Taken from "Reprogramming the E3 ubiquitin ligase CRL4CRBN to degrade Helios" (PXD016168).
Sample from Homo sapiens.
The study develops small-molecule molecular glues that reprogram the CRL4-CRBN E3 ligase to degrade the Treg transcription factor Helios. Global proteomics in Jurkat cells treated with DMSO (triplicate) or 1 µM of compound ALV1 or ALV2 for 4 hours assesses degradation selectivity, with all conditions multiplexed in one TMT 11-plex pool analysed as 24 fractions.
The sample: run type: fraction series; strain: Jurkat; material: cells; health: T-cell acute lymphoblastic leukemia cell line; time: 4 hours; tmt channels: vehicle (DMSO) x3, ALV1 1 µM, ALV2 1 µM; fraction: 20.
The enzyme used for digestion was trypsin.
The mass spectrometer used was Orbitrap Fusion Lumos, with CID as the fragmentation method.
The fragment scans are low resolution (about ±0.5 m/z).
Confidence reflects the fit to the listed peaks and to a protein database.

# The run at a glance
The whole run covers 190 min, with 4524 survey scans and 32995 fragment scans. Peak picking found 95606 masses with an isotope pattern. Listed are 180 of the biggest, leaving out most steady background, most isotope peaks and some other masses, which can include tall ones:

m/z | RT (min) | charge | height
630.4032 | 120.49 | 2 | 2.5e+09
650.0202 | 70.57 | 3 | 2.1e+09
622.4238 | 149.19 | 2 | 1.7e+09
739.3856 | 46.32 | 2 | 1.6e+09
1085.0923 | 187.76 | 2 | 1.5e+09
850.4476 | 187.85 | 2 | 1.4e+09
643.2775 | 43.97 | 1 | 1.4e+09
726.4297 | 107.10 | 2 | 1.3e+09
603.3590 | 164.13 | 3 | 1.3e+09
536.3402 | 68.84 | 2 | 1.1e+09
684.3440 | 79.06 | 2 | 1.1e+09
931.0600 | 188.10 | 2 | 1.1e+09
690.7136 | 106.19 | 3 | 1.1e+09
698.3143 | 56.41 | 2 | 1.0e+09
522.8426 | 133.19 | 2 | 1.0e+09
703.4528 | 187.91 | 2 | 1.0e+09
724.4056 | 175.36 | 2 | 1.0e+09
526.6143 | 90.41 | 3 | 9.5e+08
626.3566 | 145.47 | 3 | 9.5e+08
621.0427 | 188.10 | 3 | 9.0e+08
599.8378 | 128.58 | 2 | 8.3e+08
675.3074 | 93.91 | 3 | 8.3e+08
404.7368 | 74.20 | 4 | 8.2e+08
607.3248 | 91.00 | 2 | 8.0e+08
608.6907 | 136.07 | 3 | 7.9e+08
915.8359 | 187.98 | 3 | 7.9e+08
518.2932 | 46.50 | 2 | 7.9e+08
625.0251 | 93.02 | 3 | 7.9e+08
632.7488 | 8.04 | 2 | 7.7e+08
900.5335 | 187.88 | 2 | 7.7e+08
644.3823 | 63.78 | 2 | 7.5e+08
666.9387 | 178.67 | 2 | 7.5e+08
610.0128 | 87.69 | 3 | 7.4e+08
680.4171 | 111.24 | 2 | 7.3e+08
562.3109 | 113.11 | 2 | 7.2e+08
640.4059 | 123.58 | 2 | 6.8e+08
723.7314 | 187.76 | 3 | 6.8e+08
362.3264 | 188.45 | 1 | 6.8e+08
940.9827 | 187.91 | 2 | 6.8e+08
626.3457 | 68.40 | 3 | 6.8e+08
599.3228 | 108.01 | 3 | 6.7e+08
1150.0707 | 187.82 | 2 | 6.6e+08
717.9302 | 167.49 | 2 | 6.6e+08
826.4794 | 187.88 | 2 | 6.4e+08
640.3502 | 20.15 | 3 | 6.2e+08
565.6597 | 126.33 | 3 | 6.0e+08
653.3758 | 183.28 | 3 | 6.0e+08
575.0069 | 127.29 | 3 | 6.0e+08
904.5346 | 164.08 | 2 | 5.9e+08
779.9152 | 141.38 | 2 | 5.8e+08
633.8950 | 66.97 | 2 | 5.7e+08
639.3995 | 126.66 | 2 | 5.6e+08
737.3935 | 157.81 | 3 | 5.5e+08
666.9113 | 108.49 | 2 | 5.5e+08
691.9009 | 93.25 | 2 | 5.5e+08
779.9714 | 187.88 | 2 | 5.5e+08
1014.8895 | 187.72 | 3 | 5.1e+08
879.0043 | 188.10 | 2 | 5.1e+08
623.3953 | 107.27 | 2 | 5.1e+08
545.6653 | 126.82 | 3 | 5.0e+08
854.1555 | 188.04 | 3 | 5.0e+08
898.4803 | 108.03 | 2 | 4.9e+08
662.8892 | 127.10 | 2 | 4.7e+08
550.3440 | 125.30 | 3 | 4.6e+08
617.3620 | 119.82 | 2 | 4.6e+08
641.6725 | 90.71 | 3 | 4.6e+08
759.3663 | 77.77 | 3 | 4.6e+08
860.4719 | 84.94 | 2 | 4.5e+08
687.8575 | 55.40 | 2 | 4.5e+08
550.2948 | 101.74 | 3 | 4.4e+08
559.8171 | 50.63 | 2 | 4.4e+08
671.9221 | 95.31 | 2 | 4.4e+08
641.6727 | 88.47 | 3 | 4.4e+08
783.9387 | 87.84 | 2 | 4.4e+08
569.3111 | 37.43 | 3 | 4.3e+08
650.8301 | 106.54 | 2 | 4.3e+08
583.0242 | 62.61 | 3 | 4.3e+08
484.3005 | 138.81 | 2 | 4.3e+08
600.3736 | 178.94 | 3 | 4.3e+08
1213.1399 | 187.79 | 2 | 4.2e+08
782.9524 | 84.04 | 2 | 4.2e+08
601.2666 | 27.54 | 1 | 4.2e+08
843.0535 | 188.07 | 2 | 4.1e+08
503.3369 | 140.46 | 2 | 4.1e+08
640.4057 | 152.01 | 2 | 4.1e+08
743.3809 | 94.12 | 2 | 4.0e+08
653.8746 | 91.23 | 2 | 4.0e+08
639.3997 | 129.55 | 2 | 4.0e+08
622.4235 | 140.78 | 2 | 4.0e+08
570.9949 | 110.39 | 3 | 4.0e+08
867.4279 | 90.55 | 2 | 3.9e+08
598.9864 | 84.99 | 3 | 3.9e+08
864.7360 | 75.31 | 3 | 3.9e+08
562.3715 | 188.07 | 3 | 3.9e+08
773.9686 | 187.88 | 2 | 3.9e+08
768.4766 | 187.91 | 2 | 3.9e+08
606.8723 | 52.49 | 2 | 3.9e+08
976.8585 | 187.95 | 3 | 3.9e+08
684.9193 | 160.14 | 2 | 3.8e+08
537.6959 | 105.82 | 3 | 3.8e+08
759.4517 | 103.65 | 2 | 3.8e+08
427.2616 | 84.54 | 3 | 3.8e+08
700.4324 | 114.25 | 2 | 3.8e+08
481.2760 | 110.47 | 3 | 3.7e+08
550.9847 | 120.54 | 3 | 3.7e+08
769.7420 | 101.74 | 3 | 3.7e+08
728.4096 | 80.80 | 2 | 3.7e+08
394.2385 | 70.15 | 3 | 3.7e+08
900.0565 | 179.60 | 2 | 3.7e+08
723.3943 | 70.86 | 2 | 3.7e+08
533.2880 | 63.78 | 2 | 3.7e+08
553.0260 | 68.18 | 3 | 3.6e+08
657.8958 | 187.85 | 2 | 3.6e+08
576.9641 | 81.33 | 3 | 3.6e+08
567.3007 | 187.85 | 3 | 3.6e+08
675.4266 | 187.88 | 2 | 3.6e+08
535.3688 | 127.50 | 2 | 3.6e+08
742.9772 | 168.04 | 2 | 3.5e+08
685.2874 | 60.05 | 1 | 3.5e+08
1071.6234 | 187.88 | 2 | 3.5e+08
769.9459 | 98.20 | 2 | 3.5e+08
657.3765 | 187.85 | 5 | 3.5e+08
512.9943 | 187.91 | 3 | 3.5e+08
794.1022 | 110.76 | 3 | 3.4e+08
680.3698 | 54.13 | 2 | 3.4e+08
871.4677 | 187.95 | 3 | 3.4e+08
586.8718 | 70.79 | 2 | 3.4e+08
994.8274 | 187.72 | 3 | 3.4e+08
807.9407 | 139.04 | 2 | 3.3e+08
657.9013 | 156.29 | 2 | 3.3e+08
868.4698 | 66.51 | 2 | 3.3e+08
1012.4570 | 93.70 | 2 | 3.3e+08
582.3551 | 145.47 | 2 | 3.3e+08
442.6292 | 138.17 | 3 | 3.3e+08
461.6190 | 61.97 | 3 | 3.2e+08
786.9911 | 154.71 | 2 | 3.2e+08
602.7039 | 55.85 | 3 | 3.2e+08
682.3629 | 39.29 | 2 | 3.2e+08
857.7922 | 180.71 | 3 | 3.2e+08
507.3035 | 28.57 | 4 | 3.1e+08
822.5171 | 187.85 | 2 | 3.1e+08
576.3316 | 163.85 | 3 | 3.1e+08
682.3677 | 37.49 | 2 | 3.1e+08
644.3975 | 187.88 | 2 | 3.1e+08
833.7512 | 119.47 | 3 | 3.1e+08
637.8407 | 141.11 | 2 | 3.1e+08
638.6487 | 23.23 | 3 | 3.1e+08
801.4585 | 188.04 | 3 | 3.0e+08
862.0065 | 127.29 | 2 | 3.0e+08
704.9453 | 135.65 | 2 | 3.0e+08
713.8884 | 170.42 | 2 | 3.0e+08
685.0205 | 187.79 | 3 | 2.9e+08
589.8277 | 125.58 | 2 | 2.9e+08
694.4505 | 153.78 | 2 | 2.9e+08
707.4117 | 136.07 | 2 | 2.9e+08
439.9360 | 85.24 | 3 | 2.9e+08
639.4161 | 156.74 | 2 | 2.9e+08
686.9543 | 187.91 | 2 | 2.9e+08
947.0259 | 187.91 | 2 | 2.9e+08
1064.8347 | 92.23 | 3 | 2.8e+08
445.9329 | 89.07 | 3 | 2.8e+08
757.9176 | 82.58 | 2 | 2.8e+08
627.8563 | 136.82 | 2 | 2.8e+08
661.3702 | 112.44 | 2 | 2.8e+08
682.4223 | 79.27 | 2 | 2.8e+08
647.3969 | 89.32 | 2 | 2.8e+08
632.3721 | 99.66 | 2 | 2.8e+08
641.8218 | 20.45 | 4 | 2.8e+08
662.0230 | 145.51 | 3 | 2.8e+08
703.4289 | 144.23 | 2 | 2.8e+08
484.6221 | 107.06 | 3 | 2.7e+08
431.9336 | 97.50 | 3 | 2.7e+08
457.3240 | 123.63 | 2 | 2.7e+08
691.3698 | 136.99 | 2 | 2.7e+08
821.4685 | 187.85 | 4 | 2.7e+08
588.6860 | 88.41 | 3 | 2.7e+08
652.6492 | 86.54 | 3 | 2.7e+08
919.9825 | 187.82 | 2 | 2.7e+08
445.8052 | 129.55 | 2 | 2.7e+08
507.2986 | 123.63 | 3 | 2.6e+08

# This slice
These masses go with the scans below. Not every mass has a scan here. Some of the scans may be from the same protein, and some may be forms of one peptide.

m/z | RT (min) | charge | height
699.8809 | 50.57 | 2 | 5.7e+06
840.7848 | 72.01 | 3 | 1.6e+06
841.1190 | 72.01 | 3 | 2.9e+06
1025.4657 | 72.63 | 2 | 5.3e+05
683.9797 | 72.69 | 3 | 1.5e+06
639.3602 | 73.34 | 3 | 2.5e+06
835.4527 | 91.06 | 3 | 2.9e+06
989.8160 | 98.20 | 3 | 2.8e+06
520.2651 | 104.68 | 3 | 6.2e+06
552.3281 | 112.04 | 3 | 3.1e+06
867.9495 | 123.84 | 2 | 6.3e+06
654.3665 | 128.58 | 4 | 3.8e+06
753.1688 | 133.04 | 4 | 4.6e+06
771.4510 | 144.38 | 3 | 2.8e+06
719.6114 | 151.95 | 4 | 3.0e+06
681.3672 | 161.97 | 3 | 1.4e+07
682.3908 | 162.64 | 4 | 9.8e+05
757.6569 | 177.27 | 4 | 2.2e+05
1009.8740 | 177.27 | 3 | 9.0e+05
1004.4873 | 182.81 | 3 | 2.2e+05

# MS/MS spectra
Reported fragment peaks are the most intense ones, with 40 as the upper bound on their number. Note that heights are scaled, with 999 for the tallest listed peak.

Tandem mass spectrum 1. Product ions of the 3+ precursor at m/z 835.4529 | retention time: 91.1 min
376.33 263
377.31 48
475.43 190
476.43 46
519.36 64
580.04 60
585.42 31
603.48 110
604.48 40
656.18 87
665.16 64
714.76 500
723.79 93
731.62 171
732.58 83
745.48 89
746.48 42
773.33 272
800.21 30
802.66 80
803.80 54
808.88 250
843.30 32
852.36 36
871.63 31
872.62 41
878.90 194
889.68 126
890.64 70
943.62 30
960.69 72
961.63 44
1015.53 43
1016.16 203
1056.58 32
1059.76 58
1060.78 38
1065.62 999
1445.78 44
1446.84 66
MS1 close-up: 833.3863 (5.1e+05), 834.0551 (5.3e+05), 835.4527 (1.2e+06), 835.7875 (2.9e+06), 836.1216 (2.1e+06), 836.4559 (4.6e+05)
Best candidate: (tmt)-SMAPEPTQSSTVVASAQQVK(tmt)
Match probability: 0.99
From: Bridge-like lipid transfer protein family member 3B (BLTP3B, A0JNW5)
Fragment annotation: b12-H2O²⁺ (714.76), b13²⁺ or y13-NH3²⁺ (773.33), y1 (376.33), b14²⁺ (808.88), b16-H2O²⁺ or b16-NH3²⁺ (878.90), y2 (475.43), y4 (731.62), y6 (889.68), y3 (603.48), b12²⁺ (723.79), b5 (745.48), y4 isotope (732.58), y5 (802.66), y7 (960.69), y6 isotope (890.64), b3 (519.36), y8 (1059.76), y1 isotope (377.31), y2 isotope (476.43), y7 isotope (961.63), b12 (1445.78), b18²⁺ (1015.53), b5 isotope (746.48), y6-NH3 (872.62), y3 isotope (604.48), y8 isotope (1060.78), y3-H2O (585.42)

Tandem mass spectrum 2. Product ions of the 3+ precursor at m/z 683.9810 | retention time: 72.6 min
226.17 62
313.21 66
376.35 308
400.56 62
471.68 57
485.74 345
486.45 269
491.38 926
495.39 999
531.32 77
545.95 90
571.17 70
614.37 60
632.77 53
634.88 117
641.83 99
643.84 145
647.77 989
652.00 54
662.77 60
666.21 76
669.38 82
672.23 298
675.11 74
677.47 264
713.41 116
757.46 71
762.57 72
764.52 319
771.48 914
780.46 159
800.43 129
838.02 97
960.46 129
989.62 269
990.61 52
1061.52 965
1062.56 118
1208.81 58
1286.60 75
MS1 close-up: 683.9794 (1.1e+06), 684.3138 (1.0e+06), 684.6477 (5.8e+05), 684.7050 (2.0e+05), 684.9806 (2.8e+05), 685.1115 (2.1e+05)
Best candidate: (tmt)-C(cam)C(cam)YSC(cam)TPQSWDK(tmt)
Match probability: 0.99
From: Glycerol-3-phosphate acyltransferase 1, mitochondrial (GPAM, Q9HCL2)
Fragment annotation: y6²⁺ (495.39), b6 (1061.52), y2 (491.38), b10-H2O²⁺ (771.48), y4 (764.52), y1 (376.35), y6 (989.62), y6-H2O²⁺ (486.45), y3 (677.47), b10²⁺ (780.46), b8²⁺ (643.84), b4 (800.43), b5 (960.46), b6 isotope (1062.56), b8-H2O²⁺ (634.88), b3 (713.41), b11²⁺ (838.02), y7²⁺ (545.95), y9²⁺ (669.38), b6²⁺ (531.32), b8 (1286.60), y6 isotope (990.61)

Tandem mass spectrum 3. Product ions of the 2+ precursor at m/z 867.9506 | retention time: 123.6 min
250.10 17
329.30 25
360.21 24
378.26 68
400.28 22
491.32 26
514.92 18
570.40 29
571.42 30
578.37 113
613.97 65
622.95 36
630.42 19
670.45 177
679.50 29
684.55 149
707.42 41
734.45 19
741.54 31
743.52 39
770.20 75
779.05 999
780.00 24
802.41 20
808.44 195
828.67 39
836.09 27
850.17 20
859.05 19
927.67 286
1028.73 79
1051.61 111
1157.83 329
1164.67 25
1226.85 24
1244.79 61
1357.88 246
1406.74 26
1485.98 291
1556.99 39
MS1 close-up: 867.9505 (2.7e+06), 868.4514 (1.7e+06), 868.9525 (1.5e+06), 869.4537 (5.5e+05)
Best candidate: (tmt)-VNQIGSVTESLQAC(cam)
Match probability: 0.85
Other possibilities: (tmt)-VNQIGSVTESIQAC(cam) - 0.15
From: Alpha-enolase (ENO1, P06733) (or a close relative)
Fragment annotation for the first candidate: b9 (1157.83), b12 (1485.98), b7 (927.67), b11 (1357.88), y7 (808.44), b4 (684.55), y5 (578.37), y10 (1051.61), b8 (1028.73), y3 (378.26), b10 (1244.79), y6 (707.42), b6 (828.67), b13 (1556.99), b5 (741.54), b3 (571.42), y13 (1406.74), y4 (491.32), b1 (329.30), y11 (1164.67), y3-H2O (360.21), b10-H2O (1226.85), y2 (250.10)

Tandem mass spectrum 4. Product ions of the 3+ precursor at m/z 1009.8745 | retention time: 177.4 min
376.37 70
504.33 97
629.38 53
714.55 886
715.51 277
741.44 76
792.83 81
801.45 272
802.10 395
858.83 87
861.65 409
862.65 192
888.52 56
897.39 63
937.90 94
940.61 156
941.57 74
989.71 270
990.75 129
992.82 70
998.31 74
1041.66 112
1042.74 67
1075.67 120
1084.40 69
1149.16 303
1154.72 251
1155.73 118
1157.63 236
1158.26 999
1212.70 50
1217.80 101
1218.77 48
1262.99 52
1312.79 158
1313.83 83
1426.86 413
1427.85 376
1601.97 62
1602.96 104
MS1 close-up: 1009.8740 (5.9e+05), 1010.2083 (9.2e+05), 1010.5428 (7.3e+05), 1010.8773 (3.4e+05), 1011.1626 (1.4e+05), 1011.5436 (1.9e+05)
Best candidate: (tmt)-NTPSPDVTLGTNPGTEDIQFPIQK(tmt)
Match probability: 0.99
From: SURP and G-patch domain-containing protein 2 (SUGP2, Q8IX01)
Fragment annotation: y4 (714.55), b12 (1426.86), y5 (861.65), b12 isotope (1427.85), y4 isotope (715.51), y12²⁺ (801.45), y6 (989.71), b9 (1154.72), b20²⁺ (1157.63), y5 isotope (862.65), b11 (1312.79), b7 (940.61), y6 isotope (990.75), b9 isotope (1155.73), b8 (1041.66), y8 (1217.80), y2 (504.33), y15²⁺ (937.90), y13²⁺ (858.83), b11 isotope (1313.83), y12-H2O²⁺ or y12-NH3²⁺ (792.83), b7 isotope (941.57), y1 (376.37), b19²⁺ (1084.40), b8 isotope (1042.74), y12 (1601.97), b4 (629.38), b22²⁺ (1262.99), y8 isotope (1218.77)

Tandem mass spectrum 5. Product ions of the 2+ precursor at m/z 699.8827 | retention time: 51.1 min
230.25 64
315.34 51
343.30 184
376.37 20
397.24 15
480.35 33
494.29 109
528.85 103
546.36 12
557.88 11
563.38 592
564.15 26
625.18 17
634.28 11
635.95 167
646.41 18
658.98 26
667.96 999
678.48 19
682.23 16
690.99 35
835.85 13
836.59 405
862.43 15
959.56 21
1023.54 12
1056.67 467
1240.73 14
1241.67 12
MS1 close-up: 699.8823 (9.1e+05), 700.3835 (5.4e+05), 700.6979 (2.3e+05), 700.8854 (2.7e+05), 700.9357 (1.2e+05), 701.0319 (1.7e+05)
Best candidate: (tmt)-LPPPSDPQYR
Match probability: 0.99
From: Protein ecdysoneless homolog (ECD, O95905)
Fragment annotation: y4 (563.38), y9 (1056.67), b6 (836.59), b1 (343.30), y9²⁺ (528.85), a1 (315.34), parent-H2O²⁺ (690.99), y8²⁺ (480.35), y8 (959.56)

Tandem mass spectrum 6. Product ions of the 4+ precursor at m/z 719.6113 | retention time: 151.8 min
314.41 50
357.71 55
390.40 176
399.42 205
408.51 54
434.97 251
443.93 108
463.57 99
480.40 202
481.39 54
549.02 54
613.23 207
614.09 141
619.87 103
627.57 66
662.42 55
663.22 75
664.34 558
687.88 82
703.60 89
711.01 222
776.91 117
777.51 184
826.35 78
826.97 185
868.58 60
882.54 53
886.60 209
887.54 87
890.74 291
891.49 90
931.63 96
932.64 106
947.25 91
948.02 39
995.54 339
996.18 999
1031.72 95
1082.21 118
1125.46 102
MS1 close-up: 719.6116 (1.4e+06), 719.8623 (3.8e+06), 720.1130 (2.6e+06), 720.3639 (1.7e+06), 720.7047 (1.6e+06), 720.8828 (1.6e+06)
Best candidate: (tmt)-IHFSTAPIQVFSTYSNEDYDRR
Match probability: 0.90
From: Neurabin-2 (PPP1R9B, Q96SB3)
Fragment annotation: y16³⁺ (664.34), y16²⁺ (995.54), y14²⁺ (890.74), b6 (886.60), b9²⁺ (613.23), b2 (480.40), y12²⁺ (776.91), b6²⁺ (443.93), y15²⁺ (947.25), y11²⁺ (703.60), b6 isotope (887.54), y17³⁺ (687.88), y13²⁺ (826.35), b3 (627.57), b6-H2O (868.58), b10²⁺ (662.42), b4²⁺ (357.71), b5²⁺ (408.51), b2 isotope (481.39), b8²⁺ (549.02)

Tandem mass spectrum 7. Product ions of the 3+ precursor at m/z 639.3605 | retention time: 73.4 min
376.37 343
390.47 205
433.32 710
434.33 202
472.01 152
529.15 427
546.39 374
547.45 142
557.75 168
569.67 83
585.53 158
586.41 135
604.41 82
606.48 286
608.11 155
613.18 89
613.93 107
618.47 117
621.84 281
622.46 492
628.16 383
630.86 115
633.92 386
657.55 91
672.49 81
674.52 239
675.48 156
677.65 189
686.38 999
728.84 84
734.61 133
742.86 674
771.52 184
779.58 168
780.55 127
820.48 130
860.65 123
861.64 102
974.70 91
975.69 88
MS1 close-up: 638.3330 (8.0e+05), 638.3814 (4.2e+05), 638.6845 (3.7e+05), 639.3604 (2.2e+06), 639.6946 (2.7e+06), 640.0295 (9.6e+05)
Best candidate: (tmt)-IIEGHYNGEQLGK(tmt)
Match probability: 0.99
From: Glycerol-3-phosphate acyltransferase 1, mitochondrial (GPAM, Q9HCL2)
Fragment annotation: y2 (433.32), b11²⁺ (742.86), b7²⁺ (529.15), y3 (546.39), y1 (376.37), b9²⁺ (621.84), y4 (674.52), b5²⁺ (390.47), y2 isotope (434.33), b5 (779.58), b3 (585.53), b6²⁺ (472.01), y3 isotope (547.45), y6 (860.65), y10-H2O²⁺ or y4-NH3 (657.55), y7 (974.70), y8²⁺ (569.67)

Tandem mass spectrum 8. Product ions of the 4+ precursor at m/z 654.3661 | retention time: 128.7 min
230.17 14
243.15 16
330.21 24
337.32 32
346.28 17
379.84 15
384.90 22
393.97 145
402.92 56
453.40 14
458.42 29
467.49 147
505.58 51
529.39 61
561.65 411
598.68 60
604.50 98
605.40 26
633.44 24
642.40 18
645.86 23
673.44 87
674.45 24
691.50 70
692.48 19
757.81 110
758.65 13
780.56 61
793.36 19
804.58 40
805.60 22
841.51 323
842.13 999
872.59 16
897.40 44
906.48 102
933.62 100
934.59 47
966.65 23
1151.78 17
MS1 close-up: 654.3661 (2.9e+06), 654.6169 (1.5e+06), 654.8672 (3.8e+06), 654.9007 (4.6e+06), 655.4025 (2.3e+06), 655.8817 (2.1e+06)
Best candidate: (tmt)-SSTVSLEPAPVTVHIDHLVVER
Match probability: 0.90
From: Bridge-like lipid transfer protein family member 3B (BLTP3B, A0JNW5)
Fragment annotation: y15³⁺ (561.65), y15²⁺ (841.51), b6-H2O²⁺ (393.97), y13²⁺ (757.81), y16²⁺ (906.48), b7 (933.62), b4 (604.50), b5-H2O (673.44), b5 (691.50), y14³⁺ (529.39), b6²⁺ (402.92), b7 isotope (934.59), b6 (804.58), b4 isotope (605.40), b5-H2O isotope (674.45), b6 isotope (805.60), b5 isotope (692.48)

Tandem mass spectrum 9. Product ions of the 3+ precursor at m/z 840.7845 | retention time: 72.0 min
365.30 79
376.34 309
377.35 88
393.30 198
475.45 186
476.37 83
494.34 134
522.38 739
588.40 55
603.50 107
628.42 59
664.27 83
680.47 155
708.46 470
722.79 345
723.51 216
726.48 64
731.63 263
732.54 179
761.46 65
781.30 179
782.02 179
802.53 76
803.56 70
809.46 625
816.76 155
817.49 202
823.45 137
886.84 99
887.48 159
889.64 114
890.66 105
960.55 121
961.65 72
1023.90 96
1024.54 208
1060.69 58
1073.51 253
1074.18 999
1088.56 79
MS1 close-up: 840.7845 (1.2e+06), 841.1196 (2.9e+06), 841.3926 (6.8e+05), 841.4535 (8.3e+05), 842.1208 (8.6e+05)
Against scan 1, this peptide measures about 15.99 Da heavier. Recurring here: that scan's y1, y2, y3, y5, y6 and y7. Shifted by that mass, divided by the ion's charge: that scan's b5 to 761.46, b14²⁺ to 816.76, b18²⁺ to 1023.90.
Best candidate: (tmt)-SM(ox)APEPTQSSTVVASAQQVK(tmt)
Match probability: 0.90
From: Bridge-like lipid transfer protein family member 3B (BLTP3B, A0JNW5)
Fragment annotation: y12-H2O²⁺ (708.46), b12-H2O²⁺ (722.79), y1 (376.34), y4 or b12²⁺ (731.63), b19²⁺ (1073.51), y2 (475.45), b13²⁺ or y13²⁺ (781.30), b14²⁺ (816.76), y7 (960.55), y6 (889.64), y3 (603.50), b18²⁺ (1023.90), y1 isotope (377.35), y5 (802.53), y7 isotope (961.65), b5 (761.46)

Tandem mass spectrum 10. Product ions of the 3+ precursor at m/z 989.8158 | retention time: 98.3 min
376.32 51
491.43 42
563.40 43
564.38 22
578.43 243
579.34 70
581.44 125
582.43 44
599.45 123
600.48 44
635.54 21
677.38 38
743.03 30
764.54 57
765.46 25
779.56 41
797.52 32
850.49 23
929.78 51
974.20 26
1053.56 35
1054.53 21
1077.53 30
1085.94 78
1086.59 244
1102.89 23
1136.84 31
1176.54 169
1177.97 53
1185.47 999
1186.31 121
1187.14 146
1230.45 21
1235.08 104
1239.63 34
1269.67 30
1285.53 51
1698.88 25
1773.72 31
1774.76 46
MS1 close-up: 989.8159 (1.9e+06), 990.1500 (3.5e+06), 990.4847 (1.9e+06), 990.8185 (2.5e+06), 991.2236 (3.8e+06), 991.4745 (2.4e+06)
Best candidate: LTLATVPTPSEGTNTSGASEC(cam)ESVSDK(tmt)
Match probability: 0.99
From: Polycomb group RING finger protein 2 (PCGF2, P35227)
Fragment annotation: y21²⁺ (1185.47), y3 (578.43), b6-H2O (581.44), b6 (599.45), y19²⁺ (1085.94), y3 isotope (579.34), y5 (764.54), y16²⁺ (929.78), y1 (376.32), b6-H2O isotope (582.43), b6 isotope (600.48), y2 (491.43), b8-H2O (779.56), y4 (677.38), y7 (1053.56), b8 (797.52), y9 (1269.67), b18 (1698.88), y5 isotope (765.46), y7 isotope (1054.53)

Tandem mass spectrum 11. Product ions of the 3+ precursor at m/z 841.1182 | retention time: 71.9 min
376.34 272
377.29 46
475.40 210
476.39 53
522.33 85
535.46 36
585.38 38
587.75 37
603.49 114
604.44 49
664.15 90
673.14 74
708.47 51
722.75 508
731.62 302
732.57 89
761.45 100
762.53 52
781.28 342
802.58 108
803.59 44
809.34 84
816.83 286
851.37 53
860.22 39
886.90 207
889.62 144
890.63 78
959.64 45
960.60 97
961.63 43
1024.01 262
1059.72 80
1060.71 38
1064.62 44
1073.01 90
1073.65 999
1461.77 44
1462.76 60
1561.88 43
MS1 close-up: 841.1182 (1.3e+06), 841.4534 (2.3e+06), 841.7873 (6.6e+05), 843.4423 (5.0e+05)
Best candidate: (tmt)-SM(ox)APEPTQSSTVVASAQQVK(tmt) at M+1
Match probability: 0.75
Other possibilities: (tmt)-SM(ox)APEPTQ(deam)SSTVVASAQQVK(tmt) - 0.20
From: Bridge-like lipid transfer protein family member 3B (BLTP3B, A0JNW5)
Fragment annotation for the first candidate: b12-H2O²⁺ (722.75), b13²⁺ or y13²⁺ (781.28), y4 or b12²⁺ (731.62), b14²⁺ (816.83), y1 (376.34), y2 (475.40), b16-H2O²⁺ or b16-NH3²⁺ (886.90), y6 (889.62), y3 (603.49), y5 (802.58), b5 (761.45), y7 (960.60), b19²⁺ (1073.01), y8 (1059.72), y6 isotope (890.63), b11-H2O²⁺ (673.14), y2 isotope (476.39), b5 isotope (762.53), y12-H2O²⁺ (708.47), y1 isotope (377.29), y5 isotope (803.59), b12 (1461.77), y13 (1561.88), y7 isotope (961.63), b15²⁺ (860.22), y3-H2O (585.38), y8 isotope (1060.71), b3 (535.46)

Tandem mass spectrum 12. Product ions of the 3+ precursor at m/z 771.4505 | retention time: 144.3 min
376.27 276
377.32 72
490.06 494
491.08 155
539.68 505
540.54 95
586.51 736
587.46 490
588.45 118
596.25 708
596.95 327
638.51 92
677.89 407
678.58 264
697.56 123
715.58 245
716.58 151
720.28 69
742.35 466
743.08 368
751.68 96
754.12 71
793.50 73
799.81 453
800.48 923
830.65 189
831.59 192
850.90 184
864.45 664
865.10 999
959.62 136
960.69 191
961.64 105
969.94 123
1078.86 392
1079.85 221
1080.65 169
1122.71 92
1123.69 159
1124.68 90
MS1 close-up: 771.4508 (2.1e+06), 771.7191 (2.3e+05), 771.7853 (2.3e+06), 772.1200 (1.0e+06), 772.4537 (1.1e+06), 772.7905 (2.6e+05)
Best candidate: (tmt)-YK(tmt)VEVLYEDEPLK(tmt)
Match probability: 0.99
From: Polycomb group RING finger protein 2 (PCGF2, P35227)
Fragment annotation: y3 (586.51), b6²⁺ (596.25), b10²⁺ (864.45), b5²⁺ (539.68), b4²⁺ (490.06), b8²⁺ (742.35), b9²⁺ (799.81), b7²⁺ (677.89), y1 (376.27), y4 (715.58), b3-H2O (831.59), y5 (830.65), y6 (959.62), y4-H2O (697.56), y7 (1122.71), y1 isotope (377.32)

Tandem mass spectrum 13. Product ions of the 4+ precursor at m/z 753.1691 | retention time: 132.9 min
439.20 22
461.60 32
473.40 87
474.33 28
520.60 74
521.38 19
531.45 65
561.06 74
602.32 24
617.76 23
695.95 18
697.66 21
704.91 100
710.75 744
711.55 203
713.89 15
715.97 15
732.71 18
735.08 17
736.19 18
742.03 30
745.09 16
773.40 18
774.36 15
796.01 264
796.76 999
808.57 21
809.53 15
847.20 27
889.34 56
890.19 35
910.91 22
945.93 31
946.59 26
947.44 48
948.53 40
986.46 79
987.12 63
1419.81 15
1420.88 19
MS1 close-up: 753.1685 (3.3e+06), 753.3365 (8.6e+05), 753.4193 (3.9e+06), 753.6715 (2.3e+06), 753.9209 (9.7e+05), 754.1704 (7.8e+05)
Best candidate: (tmt)-SAYEAGIQALK(tmt)PPDAPGPDEAPK(tmt)
Match probability: 0.90
From: Neurabin-2 (PPP1R9B, Q96SB3)
Fragment annotation: y12²⁺ (710.75), b11²⁺ (796.01), y2 (473.40), y8²⁺ (520.60), y13²⁺ (889.34), y14²⁺ (945.93), y2 isotope (474.33), b6 (808.57), y12 (1419.81)

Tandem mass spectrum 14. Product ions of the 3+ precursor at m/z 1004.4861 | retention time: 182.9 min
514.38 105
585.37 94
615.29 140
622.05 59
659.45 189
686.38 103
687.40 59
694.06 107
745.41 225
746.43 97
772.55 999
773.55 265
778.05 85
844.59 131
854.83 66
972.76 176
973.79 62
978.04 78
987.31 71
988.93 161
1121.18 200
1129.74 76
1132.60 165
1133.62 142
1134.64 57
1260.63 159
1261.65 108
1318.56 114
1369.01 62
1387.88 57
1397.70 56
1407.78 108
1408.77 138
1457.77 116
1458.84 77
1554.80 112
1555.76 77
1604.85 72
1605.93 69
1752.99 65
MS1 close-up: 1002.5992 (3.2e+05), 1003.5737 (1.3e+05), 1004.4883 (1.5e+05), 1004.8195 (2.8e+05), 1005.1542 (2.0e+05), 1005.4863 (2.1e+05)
Best candidate: (tmt)-TSQLIPEMQEAFFQC(cam)QVC(cam)AHTTR
Match probability: 0.99
From: DNA replication licensing factor MCM4 (MCM4, P33991)
Fragment annotation: b5 (772.55), b5 isotope (773.55), y6 (745.41), b4 (659.45), y9 (1132.60), y10 (1260.63), y9 isotope (1133.62), y7 (844.59), b11 (1457.77), b20²⁺ (1318.56), y12 (1554.80), y10 isotope (1261.65), y11 (1407.78), b10²⁺ (694.06), y4 (514.38), y6 isotope (746.43), y5 (585.37), y12²⁺ (778.05), y12 isotope (1555.76), b11 isotope (1458.84), b8 (1129.74), b12 (1604.85), b12 isotope (1605.93), b21²⁺ (1369.01)

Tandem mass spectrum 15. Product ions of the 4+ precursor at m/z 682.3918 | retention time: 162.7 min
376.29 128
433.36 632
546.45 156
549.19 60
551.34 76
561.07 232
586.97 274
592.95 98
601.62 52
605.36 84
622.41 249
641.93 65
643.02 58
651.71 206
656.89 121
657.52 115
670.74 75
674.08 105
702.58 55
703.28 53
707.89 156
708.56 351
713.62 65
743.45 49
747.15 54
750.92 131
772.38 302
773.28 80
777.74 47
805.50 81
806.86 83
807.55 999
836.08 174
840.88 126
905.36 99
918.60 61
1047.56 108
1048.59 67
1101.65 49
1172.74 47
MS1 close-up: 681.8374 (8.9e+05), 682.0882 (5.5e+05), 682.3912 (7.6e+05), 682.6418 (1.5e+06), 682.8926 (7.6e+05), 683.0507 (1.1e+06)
Best candidate: (tmt)-YPDSILEHQIQVRPFNALK(tmt)
Match probability: 0.99
From: DNA replication licensing factor MCM4 (MCM4, P33991)
Fragment annotation: y11²⁺ (772.38), y12³⁺ (561.07), y9²⁺ (651.71), y10²⁺ (707.89), y1 (376.29), y12²⁺ (840.88), b9²⁺ (656.89), b7 (1047.56), y13²⁺ or b13²⁺ (905.36), b8²⁺ (592.95), b3 (605.36), b5 (805.50), b7 isotope (1048.59), b10²⁺ (713.62)

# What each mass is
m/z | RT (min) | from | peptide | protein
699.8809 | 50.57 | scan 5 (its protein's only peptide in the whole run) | (tmt)-LPPPSDPQYR | ECD (rests on one peptide)
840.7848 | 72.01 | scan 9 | (tmt)-SM(ox)APEPTQSSTVVASAQQVK(tmt) | BLTP3B
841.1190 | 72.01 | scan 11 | (tmt)-SM(ox)APEPTQSSTVVASAQQVK(tmt) at M+1 (uncertain) | BLTP3B
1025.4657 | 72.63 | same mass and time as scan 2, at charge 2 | (tmt)-C(cam)C(cam)YSC(cam)TPQSWDK(tmt) | GPAM
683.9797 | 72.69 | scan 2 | (tmt)-C(cam)C(cam)YSC(cam)TPQSWDK(tmt) | GPAM
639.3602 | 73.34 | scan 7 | (tmt)-IIEGHYNGEQLGK(tmt) | GPAM
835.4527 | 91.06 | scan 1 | (tmt)-SMAPEPTQSSTVVASAQQVK(tmt) | BLTP3B
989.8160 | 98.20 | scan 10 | LTLATVPTPSEGTNTSGASEC(cam)ESVSDK(tmt) | PCGF2
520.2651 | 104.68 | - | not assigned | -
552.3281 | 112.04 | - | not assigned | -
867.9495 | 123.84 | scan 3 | (tmt)-VNQIGSVTESLQAC(cam) | ENO1 (or a close relative)
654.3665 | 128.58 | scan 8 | (tmt)-SSTVSLEPAPVTVHIDHLVVER | BLTP3B
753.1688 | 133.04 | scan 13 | (tmt)-SAYEAGIQALK(tmt)PPDAPGPDEAPK(tmt) | PPP1R9B
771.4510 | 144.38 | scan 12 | (tmt)-YK(tmt)VEVLYEDEPLK(tmt) | PCGF2
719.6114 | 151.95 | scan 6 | (tmt)-IHFSTAPIQVFSTYSNEDYDRR | PPP1R9B
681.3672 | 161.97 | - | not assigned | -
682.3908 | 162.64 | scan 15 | (tmt)-YPDSILEHQIQVRPFNALK(tmt) | MCM4
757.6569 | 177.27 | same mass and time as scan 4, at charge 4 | (tmt)-NTPSPDVTLGTNPGTEDIQFPIQK(tmt) | SUGP2
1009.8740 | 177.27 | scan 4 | (tmt)-NTPSPDVTLGTNPGTEDIQFPIQK(tmt) | SUGP2
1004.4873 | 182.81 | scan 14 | (tmt)-TSQLIPEMQEAFFQC(cam)QVC(cam)AHTTR | MCM4

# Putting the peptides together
- Scans 1, 8, 9 and 11: 2 peptides of Bridge-like lipid transfer protein family member 3B (BLTP3B, A0JNW5). These scans cover residues 273-292 and 1330-1351 of its 1464 residues.
- Scans 2 and 7: 2 peptides of Glycerol-3-phosphate acyltransferase 1, mitochondrial (GPAM, Q9HCL2). These scans cover residues 66-77 and 359-371 of its 828 residues.
- Scans 6 and 13: 2 peptides of Neurabin-2 (PPP1R9B, Q96SB3). These scans cover residues 21-43 and 449-470 of its 817 residues.
- Scans 10 and 12: 2 peptides of Polycomb group RING finger protein 2 (PCGF2, P35227). These scans cover residues 191-203 and 236-262 of its 344 residues.
- Scans 14 and 15: 2 peptides of DNA replication licensing factor MCM4 (MCM4, P33991). These scans cover residues 249-267 and 292-314 of its 863 residues.